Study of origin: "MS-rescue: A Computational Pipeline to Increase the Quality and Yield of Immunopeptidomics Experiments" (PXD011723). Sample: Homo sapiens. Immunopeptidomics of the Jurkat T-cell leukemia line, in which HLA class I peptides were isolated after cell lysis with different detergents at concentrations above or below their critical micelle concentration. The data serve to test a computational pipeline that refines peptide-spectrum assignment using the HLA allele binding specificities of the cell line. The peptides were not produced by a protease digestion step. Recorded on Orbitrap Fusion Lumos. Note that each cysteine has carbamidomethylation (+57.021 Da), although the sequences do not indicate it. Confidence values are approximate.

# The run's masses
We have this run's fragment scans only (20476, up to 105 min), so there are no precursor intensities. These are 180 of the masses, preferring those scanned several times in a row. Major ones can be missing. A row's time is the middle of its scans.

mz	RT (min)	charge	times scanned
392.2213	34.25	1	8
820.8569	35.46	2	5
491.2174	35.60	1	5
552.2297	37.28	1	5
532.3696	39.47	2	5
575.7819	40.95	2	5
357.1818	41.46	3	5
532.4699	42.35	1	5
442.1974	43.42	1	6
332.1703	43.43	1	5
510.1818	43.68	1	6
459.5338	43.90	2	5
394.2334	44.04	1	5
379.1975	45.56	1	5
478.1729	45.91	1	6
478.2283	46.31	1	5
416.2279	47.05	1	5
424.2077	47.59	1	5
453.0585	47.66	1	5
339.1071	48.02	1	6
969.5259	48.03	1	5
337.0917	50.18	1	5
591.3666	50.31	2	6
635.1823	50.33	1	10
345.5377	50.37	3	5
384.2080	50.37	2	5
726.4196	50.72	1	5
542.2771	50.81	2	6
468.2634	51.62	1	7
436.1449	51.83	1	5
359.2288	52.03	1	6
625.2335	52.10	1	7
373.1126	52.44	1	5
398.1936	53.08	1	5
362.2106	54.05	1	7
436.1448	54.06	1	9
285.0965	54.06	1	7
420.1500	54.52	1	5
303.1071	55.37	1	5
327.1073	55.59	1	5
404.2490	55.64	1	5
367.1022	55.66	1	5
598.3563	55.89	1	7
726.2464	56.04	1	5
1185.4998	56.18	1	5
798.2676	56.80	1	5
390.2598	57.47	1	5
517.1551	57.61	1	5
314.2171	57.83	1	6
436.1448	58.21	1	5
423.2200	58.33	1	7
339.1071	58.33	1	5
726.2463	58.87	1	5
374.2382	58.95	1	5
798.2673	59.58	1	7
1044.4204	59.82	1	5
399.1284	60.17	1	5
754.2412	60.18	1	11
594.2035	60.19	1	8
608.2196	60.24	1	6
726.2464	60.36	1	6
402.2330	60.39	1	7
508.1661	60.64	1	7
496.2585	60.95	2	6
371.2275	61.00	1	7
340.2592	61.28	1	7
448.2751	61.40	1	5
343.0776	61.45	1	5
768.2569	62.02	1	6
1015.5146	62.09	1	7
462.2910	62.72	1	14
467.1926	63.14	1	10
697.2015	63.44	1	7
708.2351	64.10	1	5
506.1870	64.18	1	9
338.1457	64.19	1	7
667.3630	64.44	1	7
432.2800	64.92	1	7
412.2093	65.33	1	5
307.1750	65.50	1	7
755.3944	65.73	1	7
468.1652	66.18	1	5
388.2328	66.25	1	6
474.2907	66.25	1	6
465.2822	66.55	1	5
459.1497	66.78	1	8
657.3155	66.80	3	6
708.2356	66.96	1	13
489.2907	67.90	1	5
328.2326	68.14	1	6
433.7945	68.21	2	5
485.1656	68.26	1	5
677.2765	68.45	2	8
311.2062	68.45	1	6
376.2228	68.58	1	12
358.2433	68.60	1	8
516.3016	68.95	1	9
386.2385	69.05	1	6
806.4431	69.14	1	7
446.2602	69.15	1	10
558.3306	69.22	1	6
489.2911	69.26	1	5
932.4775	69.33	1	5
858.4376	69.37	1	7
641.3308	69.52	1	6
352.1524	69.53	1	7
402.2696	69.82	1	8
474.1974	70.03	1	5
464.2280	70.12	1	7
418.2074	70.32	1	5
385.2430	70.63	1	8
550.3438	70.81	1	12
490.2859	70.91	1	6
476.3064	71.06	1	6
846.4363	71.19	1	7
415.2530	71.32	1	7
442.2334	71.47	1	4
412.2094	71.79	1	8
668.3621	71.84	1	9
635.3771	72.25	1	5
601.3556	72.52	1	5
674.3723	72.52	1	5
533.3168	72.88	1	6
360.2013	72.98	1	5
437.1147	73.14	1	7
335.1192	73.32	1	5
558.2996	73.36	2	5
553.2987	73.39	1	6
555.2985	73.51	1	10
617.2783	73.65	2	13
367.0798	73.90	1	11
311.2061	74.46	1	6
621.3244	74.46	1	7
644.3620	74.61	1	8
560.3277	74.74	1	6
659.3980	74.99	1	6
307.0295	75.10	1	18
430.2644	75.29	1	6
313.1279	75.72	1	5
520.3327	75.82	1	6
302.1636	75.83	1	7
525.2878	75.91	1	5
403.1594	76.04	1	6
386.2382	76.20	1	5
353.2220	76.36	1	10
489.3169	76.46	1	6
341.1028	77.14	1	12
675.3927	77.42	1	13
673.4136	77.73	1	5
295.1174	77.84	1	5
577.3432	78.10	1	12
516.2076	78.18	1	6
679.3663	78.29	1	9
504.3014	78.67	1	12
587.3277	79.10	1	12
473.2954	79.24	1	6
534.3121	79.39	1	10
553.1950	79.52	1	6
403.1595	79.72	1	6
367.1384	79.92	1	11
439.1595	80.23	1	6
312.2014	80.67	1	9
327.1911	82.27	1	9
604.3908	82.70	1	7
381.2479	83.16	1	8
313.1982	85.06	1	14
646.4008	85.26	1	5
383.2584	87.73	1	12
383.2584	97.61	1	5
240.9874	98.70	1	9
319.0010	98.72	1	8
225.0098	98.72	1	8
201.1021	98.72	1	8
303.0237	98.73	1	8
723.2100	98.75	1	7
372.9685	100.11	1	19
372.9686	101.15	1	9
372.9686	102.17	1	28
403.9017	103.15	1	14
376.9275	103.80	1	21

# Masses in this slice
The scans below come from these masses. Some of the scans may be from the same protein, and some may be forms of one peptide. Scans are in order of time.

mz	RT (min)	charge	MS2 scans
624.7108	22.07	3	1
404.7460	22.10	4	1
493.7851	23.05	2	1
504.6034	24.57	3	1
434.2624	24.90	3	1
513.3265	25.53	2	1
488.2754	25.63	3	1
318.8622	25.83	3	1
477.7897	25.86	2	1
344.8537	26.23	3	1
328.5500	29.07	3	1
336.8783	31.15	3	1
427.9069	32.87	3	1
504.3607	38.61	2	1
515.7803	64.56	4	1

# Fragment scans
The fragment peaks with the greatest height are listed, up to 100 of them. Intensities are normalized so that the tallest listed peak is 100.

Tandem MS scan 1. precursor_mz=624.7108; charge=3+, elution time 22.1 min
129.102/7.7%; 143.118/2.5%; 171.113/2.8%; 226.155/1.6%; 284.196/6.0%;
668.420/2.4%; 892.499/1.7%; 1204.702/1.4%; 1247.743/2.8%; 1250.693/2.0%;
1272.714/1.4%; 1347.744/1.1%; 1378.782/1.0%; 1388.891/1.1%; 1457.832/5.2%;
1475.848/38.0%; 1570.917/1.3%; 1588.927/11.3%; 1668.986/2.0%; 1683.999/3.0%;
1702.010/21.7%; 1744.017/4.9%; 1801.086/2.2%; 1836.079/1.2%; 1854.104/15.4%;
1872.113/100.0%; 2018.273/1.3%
Potential peptides:
#1 AVLLPKKTESHHKAKGK [0.99]
Protein: Histone H2A type 1-B/E (H2AC4, P04908) (or a close relative)
Ion assignments: y1-H2O at 129.102, a2 at 143.118, b2 at 171.113, int PK at 226.155, b3 at 284.196, y6 at 668.420, b11 at 1204.702, y11 at 1250.693, y12 at 1378.782, y13-H2O at 1457.832, y13 at 1475.848, y14-H2O at 1570.917, y14 at 1588.927, b15 at 1668.986, y15-H2O at 1683.999, y15 at 1702.010, y16 at 1801.086, precursor at 1872.113

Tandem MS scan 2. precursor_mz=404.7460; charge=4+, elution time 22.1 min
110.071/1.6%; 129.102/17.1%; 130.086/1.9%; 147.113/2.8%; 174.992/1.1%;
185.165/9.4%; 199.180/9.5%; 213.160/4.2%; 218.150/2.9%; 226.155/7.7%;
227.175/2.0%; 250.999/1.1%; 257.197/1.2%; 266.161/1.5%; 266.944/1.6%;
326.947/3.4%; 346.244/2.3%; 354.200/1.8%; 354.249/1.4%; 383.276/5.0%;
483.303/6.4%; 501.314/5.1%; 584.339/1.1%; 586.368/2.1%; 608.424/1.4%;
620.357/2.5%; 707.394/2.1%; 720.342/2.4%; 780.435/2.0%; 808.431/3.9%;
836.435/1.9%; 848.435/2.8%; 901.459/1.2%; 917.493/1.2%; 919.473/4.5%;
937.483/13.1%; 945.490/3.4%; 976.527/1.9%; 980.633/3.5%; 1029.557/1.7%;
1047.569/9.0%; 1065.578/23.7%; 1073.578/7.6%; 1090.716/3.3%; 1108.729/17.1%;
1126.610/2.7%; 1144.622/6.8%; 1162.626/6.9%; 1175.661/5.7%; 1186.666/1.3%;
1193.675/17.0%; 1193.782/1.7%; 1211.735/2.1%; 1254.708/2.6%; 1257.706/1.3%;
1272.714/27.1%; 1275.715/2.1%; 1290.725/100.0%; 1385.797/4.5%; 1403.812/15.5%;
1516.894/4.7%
Potential peptides:
#1 VLLPKKTESHHKAK [0.99]
Protein: Histone H2A type 1-B/E (H2AC4, P04908) (or a close relative)
Ion assignments: Imm-H at 110.071, y1-H2O at 129.102, y1-NH3 at 130.086, y1 at 147.113, a2 at 185.165, int LL-CO at 199.180, b2 at 213.160, y2 at 218.150, int PK at 226.155, int LL at 227.175, int KK at 257.197, int HK at 266.161, y3 at 346.244, y6++ at 354.200, int PKK at 354.249, y4 at 483.303, int PKKTE at 584.339, y5 at 620.357, y6 at 707.394, y7 at 836.435, y8-H2O at 919.473, y8 at 937.483, y9-H2O at 1047.569, y9 at 1065.578, y10-H2O at 1175.661, y10 at 1193.675, y11-H2O at 1272.714, y11 at 1290.725, y12-H2O at 1385.797, y12 at 1403.812, y13 at 1516.894

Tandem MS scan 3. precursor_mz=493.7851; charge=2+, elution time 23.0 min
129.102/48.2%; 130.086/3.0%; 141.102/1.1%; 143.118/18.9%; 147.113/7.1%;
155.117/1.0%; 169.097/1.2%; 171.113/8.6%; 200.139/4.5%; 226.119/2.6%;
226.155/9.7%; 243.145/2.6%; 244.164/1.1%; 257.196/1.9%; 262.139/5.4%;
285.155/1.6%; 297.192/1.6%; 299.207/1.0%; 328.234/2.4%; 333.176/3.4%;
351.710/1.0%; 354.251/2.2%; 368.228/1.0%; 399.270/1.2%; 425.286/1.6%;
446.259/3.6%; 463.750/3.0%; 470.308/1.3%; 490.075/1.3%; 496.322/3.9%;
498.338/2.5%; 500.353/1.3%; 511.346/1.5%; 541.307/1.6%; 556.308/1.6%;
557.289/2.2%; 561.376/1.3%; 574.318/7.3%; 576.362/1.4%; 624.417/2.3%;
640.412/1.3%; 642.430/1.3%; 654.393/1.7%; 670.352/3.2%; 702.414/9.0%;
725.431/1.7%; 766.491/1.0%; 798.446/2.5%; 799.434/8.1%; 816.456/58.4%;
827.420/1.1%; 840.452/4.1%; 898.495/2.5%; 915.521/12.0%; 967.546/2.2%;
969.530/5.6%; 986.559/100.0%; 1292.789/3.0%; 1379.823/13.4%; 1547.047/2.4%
Potential peptides:
#1 AVNKQLADK [0.99]
Protein: Cytosolic iron-sulfur assembly component 2B (CIAO2B, Q9Y3D0)
Ion assignments: y1-H2O at 129.102, y1-NH3 at 130.086, a2 at 143.118, y1 at 147.113, b2 at 171.113, int NK at 243.145, y2 at 262.139, b3 at 285.155, y3 at 333.176, y6++ at 351.710, y4 at 446.259, b5 at 541.307, y5-H2O at 556.308, y5-NH3 at 557.289, y5 at 574.318, b6 at 654.393, y6 at 702.414, b7 at 725.431, y7-H2O at 798.446, y7-NH3 at 799.434, y7 at 816.456, b8 at 840.452, y8-NH3 at 898.495, y8 at 915.521, precursor at 986.559

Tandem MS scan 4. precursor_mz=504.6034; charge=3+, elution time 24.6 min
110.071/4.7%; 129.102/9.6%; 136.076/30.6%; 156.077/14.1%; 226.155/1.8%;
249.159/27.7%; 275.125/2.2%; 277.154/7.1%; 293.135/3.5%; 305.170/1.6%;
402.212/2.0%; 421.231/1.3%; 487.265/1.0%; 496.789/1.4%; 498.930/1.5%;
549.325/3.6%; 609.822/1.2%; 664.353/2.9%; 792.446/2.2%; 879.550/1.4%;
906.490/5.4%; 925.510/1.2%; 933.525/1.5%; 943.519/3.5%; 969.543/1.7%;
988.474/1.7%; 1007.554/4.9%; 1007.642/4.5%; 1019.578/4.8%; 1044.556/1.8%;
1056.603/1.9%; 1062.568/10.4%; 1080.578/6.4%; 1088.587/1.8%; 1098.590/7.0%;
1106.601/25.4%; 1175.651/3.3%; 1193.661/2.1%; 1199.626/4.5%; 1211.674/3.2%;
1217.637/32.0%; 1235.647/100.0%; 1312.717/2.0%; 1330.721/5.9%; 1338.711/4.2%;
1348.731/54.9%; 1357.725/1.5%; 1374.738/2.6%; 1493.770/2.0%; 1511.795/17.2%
Potential peptides:
#1 YLESLNKDKKHH [0.99]
Protein: NADH dehydrogenase [ubiquinone] 1 beta subcomplex subunit 3 (NDUFB3, O43676)
Ion assignments: Imm-H at 110.071, Imm-Y at 136.076, y1 at 156.077, a2 at 249.159, y2-H2O at 275.125, b2 at 277.154, y2 at 293.135, y3 at 421.231, precursor-NH3+++ at 498.930, y4 at 549.325, y5 at 664.353, y6 at 792.446, y7 at 906.490, y8 at 1019.578, y9-H2O at 1088.587, y9 at 1106.601, y10-H2O at 1217.637, y10 at 1235.647, y11-H2O at 1330.721, b11-H2O at 1338.711, y11 at 1348.731, precursor at 1511.795

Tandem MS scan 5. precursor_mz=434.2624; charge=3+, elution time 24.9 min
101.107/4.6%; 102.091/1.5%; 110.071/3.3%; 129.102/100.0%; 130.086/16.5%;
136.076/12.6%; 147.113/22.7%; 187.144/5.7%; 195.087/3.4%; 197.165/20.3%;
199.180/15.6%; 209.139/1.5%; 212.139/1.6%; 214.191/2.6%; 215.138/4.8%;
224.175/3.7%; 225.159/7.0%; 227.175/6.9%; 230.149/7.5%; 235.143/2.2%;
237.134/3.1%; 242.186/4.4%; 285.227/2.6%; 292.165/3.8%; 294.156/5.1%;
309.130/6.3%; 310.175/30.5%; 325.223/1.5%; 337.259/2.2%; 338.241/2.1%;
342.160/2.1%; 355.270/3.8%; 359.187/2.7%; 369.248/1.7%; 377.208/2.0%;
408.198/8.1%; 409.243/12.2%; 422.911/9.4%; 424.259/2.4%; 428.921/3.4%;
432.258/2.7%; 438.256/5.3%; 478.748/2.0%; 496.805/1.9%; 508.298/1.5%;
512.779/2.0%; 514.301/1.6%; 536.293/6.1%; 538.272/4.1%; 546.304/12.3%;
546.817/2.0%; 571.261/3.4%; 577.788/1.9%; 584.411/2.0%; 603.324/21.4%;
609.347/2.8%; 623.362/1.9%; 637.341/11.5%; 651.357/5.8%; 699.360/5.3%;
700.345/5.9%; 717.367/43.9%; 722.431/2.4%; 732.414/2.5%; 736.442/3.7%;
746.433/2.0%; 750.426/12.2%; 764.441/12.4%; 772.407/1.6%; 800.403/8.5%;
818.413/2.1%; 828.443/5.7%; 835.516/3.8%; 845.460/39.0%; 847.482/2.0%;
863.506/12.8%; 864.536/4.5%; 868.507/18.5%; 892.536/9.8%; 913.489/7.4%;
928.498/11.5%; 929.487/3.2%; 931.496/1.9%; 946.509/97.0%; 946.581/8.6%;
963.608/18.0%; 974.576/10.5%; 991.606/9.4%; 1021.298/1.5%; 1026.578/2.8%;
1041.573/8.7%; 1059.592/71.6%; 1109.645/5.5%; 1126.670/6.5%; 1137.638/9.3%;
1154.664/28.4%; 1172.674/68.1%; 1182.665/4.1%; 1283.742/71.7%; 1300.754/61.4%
Potential peptides:
#1 KLLTKNGHVYK [0.99]
Protein: FACT complex subunit SSRP1 (SSRP1, Q08945)
Ion assignments: a1 at 101.107, Imm-H at 110.071, y1-H2O at 129.102, y1-NH3 at 130.086, Imm-Y at 136.076, y1 at 147.113, int LT-CO at 187.144, int GH at 195.087, int LL-CO at 199.180, int HV-CO at 209.139, int TK-H2O at 212.139, a2 at 214.191, int LT at 215.138, b2-H2O at 224.175, b2-NH3 at 225.159, int LL at 227.175, int TK at 230.149, int HV at 237.134, b2 at 242.186, y2-H2O at 292.165, int GHV at 294.156, int NGH at 309.130, y2 at 310.175, b3-H2O at 337.259, b3-NH3 at 338.241, b3 at 355.270, y6++ at 359.187, int NGHV at 408.198, y3 at 409.243, b8-NH3++ at 438.256, y4 at 546.304, b5 at 584.411, y5 at 603.324, y6-NH3 at 700.345, y6 at 717.367, y7 at 845.460, a8 at 864.536, b8 at 892.536, y8-H2O at 928.498, y8-NH3 at 929.487, y8 at 946.509, a9 at 963.608, b9-NH3 at 974.576, b9 at 991.606, y9-H2O at 1041.573, y9 at 1059.592, a10 at 1126.670, b10-NH3 at 1137.638, b10 at 1154.664, y10 at 1172.674

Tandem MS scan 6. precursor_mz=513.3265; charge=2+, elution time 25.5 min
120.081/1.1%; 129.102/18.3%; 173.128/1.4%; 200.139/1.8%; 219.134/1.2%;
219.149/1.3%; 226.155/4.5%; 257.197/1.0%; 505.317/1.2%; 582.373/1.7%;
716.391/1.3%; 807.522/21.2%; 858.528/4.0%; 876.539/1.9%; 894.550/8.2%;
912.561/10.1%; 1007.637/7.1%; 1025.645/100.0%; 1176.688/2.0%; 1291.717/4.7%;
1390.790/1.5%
Potential peptides:
#1 LPRKSPKSL [0.99]
Protein: Dynein axonemal heavy chain 14 (DNAH14, Q0VDD8)
Ion assignments: y2 at 219.134, b5 at 582.373, b7 at 807.522, b8-H2O at 876.539, b8 at 894.550, y8 at 912.561, precursor at 1025.645

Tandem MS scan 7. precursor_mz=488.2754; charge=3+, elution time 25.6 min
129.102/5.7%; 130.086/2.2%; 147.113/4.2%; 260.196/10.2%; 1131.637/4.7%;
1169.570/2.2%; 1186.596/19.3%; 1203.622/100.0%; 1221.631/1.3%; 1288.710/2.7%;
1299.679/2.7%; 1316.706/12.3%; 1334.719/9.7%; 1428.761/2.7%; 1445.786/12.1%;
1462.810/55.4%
Potential peptides:
#1 KIREQNRYDLK [0.90]
Protein: Gamma-adducin (ADD3, Q9UEY8)
Ion assignments: y1-H2O at 129.102, y1-NH3 at 130.086, y1 at 147.113, y2 at 260.196, b9-NH3 at 1186.596, b9 at 1203.622, y9 at 1221.631, a10 at 1288.710, b10-NH3 at 1299.679, b10 at 1316.706, y10 at 1334.719, precursor at 1462.810

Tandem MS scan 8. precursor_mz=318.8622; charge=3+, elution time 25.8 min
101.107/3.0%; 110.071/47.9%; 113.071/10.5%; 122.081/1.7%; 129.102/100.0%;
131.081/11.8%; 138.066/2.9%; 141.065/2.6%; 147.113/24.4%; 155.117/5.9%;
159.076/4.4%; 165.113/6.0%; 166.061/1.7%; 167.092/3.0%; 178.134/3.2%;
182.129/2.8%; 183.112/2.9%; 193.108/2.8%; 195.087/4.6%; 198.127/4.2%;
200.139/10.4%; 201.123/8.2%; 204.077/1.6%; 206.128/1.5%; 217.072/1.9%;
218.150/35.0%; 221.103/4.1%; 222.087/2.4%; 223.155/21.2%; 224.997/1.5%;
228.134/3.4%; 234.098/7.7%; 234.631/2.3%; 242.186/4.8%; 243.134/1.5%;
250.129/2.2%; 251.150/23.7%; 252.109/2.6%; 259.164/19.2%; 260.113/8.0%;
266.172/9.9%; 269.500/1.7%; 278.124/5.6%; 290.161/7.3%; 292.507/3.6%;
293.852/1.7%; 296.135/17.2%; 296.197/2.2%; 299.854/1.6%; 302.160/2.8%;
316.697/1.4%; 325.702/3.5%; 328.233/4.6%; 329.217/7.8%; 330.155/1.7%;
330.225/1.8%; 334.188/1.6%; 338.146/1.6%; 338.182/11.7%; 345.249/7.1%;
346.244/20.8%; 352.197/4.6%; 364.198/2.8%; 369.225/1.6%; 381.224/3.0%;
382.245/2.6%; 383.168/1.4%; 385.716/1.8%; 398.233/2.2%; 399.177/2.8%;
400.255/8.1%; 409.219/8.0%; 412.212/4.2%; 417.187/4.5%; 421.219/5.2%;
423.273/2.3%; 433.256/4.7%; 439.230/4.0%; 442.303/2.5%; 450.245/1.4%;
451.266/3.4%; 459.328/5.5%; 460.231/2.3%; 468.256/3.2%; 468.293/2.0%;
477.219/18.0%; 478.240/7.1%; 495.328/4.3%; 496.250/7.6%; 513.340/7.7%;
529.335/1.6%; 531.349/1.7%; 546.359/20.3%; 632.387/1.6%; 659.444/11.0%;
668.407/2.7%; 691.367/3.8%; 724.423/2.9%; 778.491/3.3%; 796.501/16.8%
Potential peptides:
#1 GTHLSLKAK [0.99]
Protein: Probable ATP-dependent RNA helicase DHX35 (DHX35, Q9H5Z1)
Ion assignments: Imm-K at 101.107, Imm-H at 110.071, y1-H2O at 129.102, a2 at 131.081, b2-H2O at 141.065, y1 at 147.113, b2 at 159.076, y3-NH3++ at 165.113, y2-H2O at 200.139, y2-NH3 at 201.123, y2 at 218.150, y7+++ at 266.172, b3-H2O at 278.124, b3 at 296.135, y8+++ at 299.854, y3-H2O at 328.233, y3-NH3 at 329.217, y6++ at 330.225, int THL-H2O at 334.188, int HLS at 338.182, y3 at 346.244, int THL at 352.197, a4 at 381.224, int SLKA at 400.255, b4 at 409.219, int THLS at 439.230, y4-NH3 at 442.303, int HLSL at 451.266, y4 at 459.328, a5 at 468.256, b5-H2O at 478.240, b5 at 496.250, y5-NH3 at 529.335, y5 at 546.359, y6 at 659.444, y7-H2O at 778.491, y7 at 796.501

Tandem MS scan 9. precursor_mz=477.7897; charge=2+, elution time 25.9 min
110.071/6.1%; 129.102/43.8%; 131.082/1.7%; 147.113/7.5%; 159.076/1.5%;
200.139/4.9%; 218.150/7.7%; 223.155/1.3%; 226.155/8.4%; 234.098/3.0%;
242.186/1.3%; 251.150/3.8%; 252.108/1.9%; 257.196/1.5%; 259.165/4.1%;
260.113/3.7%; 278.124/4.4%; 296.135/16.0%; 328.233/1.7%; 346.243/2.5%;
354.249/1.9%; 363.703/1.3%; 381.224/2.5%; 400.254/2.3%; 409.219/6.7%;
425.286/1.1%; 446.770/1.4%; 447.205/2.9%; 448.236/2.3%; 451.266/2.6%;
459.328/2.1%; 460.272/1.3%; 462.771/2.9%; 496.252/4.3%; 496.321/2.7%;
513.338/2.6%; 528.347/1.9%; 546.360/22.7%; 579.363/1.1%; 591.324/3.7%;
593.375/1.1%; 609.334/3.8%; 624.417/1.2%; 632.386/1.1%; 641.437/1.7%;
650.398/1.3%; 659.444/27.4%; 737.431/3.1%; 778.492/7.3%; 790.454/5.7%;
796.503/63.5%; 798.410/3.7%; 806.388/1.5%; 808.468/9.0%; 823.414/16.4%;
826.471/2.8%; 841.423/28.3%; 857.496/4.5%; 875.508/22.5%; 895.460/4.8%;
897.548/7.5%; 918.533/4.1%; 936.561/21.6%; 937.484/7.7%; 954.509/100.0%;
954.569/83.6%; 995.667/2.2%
The same neutral mass as scan 8, at another charge and at about the same time. The peaks in common include scan 8's b5, y1, y2, y3, y4, y5, y6 and y7.
Potential peptides:
#1 GTHLSLKAK [0.99]
Protein: Probable ATP-dependent RNA helicase DHX35 (DHX35, Q9H5Z1)
Ion assignments: Imm-H at 110.071, y1-H2O at 129.102, a2 at 131.082, y1 at 147.113, b2 at 159.076, y2-H2O at 200.139, y2 at 218.150, b3-H2O at 278.124, b3 at 296.135, y3-H2O at 328.233, y3 at 346.243, a4 at 381.224, int SLKA at 400.254, b4 at 409.219, int HLSL at 451.266, y4 at 459.328, b5 at 496.252, y5-H2O at 528.347, y5 at 546.360, b6-H2O at 591.324, b6 at 609.334, y6-H2O at 641.437, y6 at 659.444, b7 at 737.431, y7-H2O at 778.492, b8-H2O at 790.454, y7 at 796.503, b8 at 808.468, y8 at 897.548, precursor at 954.569

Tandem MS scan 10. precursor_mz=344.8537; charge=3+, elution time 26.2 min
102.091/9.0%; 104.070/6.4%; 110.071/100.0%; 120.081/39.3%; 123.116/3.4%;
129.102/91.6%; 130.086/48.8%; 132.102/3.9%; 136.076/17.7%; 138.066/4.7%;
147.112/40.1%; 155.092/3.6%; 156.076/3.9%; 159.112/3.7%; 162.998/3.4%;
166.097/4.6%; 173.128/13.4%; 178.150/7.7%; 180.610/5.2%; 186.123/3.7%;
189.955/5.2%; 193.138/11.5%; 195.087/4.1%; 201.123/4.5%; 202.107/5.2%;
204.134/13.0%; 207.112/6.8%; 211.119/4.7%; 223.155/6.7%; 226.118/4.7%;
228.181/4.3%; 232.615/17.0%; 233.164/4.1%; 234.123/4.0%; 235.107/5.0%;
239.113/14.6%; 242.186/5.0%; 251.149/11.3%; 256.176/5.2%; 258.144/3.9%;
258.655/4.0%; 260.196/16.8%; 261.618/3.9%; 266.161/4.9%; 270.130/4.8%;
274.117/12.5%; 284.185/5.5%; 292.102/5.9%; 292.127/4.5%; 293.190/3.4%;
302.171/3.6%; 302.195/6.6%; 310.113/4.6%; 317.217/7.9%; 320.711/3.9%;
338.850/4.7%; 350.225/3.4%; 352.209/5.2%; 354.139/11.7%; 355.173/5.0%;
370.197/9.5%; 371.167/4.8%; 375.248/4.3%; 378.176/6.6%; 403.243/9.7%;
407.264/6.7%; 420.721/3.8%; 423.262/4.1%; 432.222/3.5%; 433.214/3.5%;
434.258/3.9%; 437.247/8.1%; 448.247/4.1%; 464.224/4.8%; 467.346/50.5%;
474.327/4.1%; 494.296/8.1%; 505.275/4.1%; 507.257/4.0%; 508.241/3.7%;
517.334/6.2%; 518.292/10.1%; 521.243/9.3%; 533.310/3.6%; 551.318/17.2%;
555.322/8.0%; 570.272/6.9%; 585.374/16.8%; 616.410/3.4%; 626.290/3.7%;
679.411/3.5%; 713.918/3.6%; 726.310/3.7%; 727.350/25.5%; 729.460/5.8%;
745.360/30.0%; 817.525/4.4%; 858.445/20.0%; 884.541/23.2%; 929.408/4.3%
Potential peptides:
#1 HTDKGSFLK [0.99]
Protein: ATPase family AAA domain-containing protein 5 (ATAD5, Q96QE3)
Ion assignments: Imm-H at 110.071, Imm-F at 120.081, y1-H2O at 129.102, y1-NH3 at 130.086, y1 at 147.112, y3++ at 204.134, a2 at 211.119, b4-H2O++ at 232.615, b2 at 239.113, y2-H2O at 242.186, y2 at 260.196, b5-NH3++ at 261.618, b5++ at 270.130, int GSF-H2O at 274.117, int GSF at 292.127, precursor-H2O+++ at 338.850, b3 at 354.139, b7-H2O++ at 378.176, y3 at 407.264, y8++ at 448.247, b4-H2O at 464.224, y4 at 494.296, b5-H2O at 521.243, y5-H2O at 533.310, y5 at 551.318, b6 at 626.290, y6 at 679.411

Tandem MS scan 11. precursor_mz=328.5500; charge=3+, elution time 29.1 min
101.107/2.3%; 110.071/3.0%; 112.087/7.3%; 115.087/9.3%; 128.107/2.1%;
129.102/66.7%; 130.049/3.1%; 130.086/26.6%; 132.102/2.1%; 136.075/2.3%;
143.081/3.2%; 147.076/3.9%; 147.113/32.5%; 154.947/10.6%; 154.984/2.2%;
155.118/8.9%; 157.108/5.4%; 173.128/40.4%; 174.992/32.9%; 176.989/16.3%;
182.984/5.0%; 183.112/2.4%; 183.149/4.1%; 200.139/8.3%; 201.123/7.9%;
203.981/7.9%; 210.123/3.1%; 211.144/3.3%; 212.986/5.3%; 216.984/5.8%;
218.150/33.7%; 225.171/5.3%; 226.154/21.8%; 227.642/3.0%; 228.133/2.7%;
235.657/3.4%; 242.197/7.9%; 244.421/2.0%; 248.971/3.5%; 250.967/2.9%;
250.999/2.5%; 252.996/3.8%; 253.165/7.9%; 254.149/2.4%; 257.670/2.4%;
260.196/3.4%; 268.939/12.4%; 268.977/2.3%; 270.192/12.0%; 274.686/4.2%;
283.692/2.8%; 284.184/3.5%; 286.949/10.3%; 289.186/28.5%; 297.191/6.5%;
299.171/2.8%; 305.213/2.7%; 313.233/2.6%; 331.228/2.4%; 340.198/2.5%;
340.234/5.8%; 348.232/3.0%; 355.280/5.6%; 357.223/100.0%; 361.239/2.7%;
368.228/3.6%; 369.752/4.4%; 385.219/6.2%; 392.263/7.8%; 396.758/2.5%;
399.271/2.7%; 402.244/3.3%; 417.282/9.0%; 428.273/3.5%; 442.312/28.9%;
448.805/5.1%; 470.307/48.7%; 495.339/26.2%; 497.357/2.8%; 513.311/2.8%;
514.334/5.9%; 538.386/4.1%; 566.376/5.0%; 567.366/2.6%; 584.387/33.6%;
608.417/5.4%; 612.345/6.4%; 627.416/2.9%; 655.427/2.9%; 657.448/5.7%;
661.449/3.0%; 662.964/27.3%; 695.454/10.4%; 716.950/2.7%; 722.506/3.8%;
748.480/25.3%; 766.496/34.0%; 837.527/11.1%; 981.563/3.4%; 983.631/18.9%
Potential peptides:
#1 SIRLPKAAK [0.99]
Protein: Metastasis-associated protein MTA2 (MTA2, O94776)
Ion assignments: Imm-K at 101.107, Imm-R-NH3 at 112.087, int AA-CO at 115.087, y1-H2O at 129.102, y1-NH3 at 130.086, int AA at 143.081, y1 at 147.113, a2 at 173.128, b2-H2O at 183.112, int LP-CO at 183.149, y2-H2O at 200.139, b2 at 201.123, int LP at 211.144, y2 at 218.150, int PK at 226.154, b4++ at 235.657, int IR-CO at 242.197, y5++ at 257.670, int IR at 270.192, b5++ at 284.184, y3 at 289.186, int PKA at 297.191, b3-NH3 at 340.198, b6++ at 348.232, b3 at 357.223, int PKAA at 368.228, y7++ at 392.263, y4-H2O at 399.271, y4 at 417.282, a4 at 442.312, y8++ at 448.805, b4 at 470.307, int RLPK at 495.339, y5 at 514.334, b5 at 567.366, y6 at 627.416, b6 at 695.454, b7-H2O at 748.480, b7 at 766.496, b8 at 837.527, precursor at 983.631

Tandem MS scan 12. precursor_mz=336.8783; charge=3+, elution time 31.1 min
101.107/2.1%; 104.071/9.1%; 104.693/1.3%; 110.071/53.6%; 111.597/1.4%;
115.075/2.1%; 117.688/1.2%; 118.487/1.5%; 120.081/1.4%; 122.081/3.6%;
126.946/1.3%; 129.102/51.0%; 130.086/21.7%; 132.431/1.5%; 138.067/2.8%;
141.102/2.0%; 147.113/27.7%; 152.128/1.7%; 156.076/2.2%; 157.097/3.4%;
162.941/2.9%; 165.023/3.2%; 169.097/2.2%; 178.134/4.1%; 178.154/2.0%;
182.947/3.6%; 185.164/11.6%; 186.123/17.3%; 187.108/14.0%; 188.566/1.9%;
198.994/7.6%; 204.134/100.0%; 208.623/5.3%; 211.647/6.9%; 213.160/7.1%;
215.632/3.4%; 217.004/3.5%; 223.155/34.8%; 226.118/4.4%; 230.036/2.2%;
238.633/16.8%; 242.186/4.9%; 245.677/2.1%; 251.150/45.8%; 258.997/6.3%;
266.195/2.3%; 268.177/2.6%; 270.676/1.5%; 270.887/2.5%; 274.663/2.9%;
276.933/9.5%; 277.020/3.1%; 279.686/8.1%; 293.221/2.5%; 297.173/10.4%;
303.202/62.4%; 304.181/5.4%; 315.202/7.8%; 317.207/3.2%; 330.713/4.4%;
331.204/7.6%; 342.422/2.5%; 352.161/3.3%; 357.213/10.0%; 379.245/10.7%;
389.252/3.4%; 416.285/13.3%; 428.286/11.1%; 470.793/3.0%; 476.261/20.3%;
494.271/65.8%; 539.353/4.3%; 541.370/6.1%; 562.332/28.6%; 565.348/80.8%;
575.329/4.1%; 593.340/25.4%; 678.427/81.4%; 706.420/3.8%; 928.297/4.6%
Potential peptides:
#1 HLKDVIVGK [0.99]
Protein: Vacuolar protein sorting-associated protein 26A (VPS26A, O75436) (or a close relative)
Ion assignments: Imm-K at 101.107, Imm-H at 110.071, y1-H2O at 129.102, y1-NH3 at 130.086, y1 at 147.113, int VG at 157.097, int VI-CO at 185.164, y2-H2O at 186.123, y2-NH3 at 187.108, y2 at 204.134, int VI at 213.160, a2 at 223.155, b4-H2O++ at 238.633, int LK at 242.186, b2 at 251.150, b5++ at 297.173, y3 at 303.202, precursor-NH3+++ at 331.204, int LKD at 357.213, b3 at 379.245, y4 at 416.285, b4-H2O at 476.261, b4 at 494.271, a5 at 565.348, b5-H2O at 575.329, b5 at 593.340, a6 at 678.427, b6 at 706.420

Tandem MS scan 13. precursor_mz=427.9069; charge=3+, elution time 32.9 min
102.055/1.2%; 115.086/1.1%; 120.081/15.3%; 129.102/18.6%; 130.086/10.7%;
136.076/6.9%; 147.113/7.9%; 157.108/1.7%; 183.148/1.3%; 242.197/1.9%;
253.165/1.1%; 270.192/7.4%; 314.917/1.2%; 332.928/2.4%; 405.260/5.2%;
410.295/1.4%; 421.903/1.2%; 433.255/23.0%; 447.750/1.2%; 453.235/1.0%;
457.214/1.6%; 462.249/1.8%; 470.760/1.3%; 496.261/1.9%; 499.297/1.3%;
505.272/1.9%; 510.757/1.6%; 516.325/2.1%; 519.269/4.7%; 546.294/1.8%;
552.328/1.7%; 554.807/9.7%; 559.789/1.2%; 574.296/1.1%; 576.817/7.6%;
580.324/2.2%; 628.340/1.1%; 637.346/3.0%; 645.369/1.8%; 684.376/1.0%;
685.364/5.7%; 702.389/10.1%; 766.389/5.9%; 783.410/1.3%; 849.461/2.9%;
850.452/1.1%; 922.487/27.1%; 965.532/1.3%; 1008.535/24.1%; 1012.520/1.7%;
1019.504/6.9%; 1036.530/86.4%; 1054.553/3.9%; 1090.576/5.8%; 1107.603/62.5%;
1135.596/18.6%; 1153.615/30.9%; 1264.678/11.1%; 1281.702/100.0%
Potential peptides:
#1 RLYFGERNVK [0.99]
Protein: Serine/threonine-protein kinase mTOR (MTOR, P42345)
Ion assignments: Imm-E at 102.055, Imm-F at 120.081, y1-H2O at 129.102, y1-NH3 at 130.086, Imm-Y at 136.076, y1 at 147.113, a2 at 242.197, b2-NH3 at 253.165, b2 at 270.192, a3 at 405.260, precursor-H2O+++ at 421.903, b3 at 433.255, b7-NH3++ at 453.235, int GERN at 457.214, y4-NH3 at 499.297, y4 at 516.325, a4 at 552.328, b9-NH3++ at 559.789, b4 at 580.324, y5-NH3 at 628.340, b5 at 637.346, y5 at 645.369, y6-H2O at 684.376, y6-NH3 at 685.364, y6 at 702.389, b6 at 766.389, y7 at 849.461, b7 at 922.487, a8 at 1008.535, y8 at 1012.520, b8-NH3 at 1019.504, b8 at 1036.530, y9-H2O at 1107.603, b9 at 1135.596, precursor at 1281.702

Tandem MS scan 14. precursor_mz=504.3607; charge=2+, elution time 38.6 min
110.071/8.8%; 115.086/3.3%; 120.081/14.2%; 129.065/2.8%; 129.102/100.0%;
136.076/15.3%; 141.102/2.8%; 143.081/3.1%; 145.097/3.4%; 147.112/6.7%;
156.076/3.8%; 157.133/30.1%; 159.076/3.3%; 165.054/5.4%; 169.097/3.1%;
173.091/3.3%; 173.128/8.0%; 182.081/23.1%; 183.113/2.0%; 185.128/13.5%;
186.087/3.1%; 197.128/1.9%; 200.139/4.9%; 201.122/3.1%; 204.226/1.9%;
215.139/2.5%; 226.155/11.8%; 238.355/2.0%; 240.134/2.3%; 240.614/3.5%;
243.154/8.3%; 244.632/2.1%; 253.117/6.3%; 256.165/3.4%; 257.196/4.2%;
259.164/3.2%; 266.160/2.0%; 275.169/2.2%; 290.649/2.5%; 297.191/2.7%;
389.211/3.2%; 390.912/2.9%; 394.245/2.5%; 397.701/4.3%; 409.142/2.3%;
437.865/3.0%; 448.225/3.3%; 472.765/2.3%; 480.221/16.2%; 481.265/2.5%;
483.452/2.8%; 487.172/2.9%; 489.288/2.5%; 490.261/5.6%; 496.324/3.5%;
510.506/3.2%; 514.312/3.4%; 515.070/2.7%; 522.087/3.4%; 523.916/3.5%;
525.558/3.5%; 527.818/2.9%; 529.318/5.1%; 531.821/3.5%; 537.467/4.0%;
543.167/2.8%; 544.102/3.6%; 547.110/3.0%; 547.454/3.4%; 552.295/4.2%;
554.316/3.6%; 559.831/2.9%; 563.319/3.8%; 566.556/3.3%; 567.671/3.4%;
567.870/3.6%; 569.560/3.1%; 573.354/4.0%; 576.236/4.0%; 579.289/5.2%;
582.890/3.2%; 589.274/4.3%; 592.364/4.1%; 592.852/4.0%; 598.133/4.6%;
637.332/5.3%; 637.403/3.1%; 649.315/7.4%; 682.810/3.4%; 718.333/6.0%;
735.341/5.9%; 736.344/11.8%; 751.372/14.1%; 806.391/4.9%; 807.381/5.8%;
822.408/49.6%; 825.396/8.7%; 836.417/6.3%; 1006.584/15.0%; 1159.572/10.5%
Potential peptides: unidentified

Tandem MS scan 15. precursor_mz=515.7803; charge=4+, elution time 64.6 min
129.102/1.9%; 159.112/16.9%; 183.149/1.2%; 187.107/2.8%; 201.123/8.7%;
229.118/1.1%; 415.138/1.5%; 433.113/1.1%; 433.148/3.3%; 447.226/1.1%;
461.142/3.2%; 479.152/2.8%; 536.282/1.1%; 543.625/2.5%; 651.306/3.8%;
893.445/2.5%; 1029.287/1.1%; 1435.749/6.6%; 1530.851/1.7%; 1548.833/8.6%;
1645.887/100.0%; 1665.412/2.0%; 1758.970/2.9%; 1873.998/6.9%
Potential peptides:
#1 SVDIPLDKTVVNKDVFRD [0.90]
Protein: Large ribosomal subunit protein eL27 (RPL27, P61353)
Ion assignments: a2 at 159.112, b2 at 187.107, int TV at 201.123, int DI at 229.118, y7++ at 447.226, y4 at 536.282, y5 at 651.306, y7 at 893.445, y12 at 1435.749, y13 at 1548.833, y14 at 1645.887, y15 at 1758.970, y16 at 1873.998

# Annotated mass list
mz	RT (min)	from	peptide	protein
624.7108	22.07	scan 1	AVLLPKKTESHHKAKGK	H2AC4 (or a close relative)
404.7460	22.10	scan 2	VLLPKKTESHHKAK	H2AC4 (or a close relative)
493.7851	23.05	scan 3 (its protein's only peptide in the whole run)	AVNKQLADK	CIAO2B (rests on one peptide)
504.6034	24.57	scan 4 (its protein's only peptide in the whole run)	YLESLNKDKKHH	NDUFB3 (rests on one peptide)
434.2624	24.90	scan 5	KLLTKNGHVYK	SSRP1
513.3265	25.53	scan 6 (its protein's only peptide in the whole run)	LPRKSPKSL	DNAH14 (rests on one peptide)
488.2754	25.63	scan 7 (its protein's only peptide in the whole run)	KIREQNRYDLK	ADD3 (rests on one peptide)
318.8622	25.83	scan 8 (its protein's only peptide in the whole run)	GTHLSLKAK	DHX35 (rests on one peptide)
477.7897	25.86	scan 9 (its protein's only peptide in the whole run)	GTHLSLKAK	DHX35 (rests on one peptide)
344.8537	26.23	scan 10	HTDKGSFLK	ATAD5
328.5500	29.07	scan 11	SIRLPKAAK	MTA2
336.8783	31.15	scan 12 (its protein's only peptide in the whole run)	HLKDVIVGK	VPS26A (or a close relative) (rests on one peptide)
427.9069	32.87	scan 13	RLYFGERNVK	MTOR
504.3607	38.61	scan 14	not assigned	-
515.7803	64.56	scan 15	SVDIPLDKTVVNKDVFRD	RPL27

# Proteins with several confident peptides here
- Scans 1 and 2: 2 peptides of Histone H2A type 1-B/E (H2AC4, P04908). These scans cover residues 114-130 of its 130 residues. Each could also come from a close relative.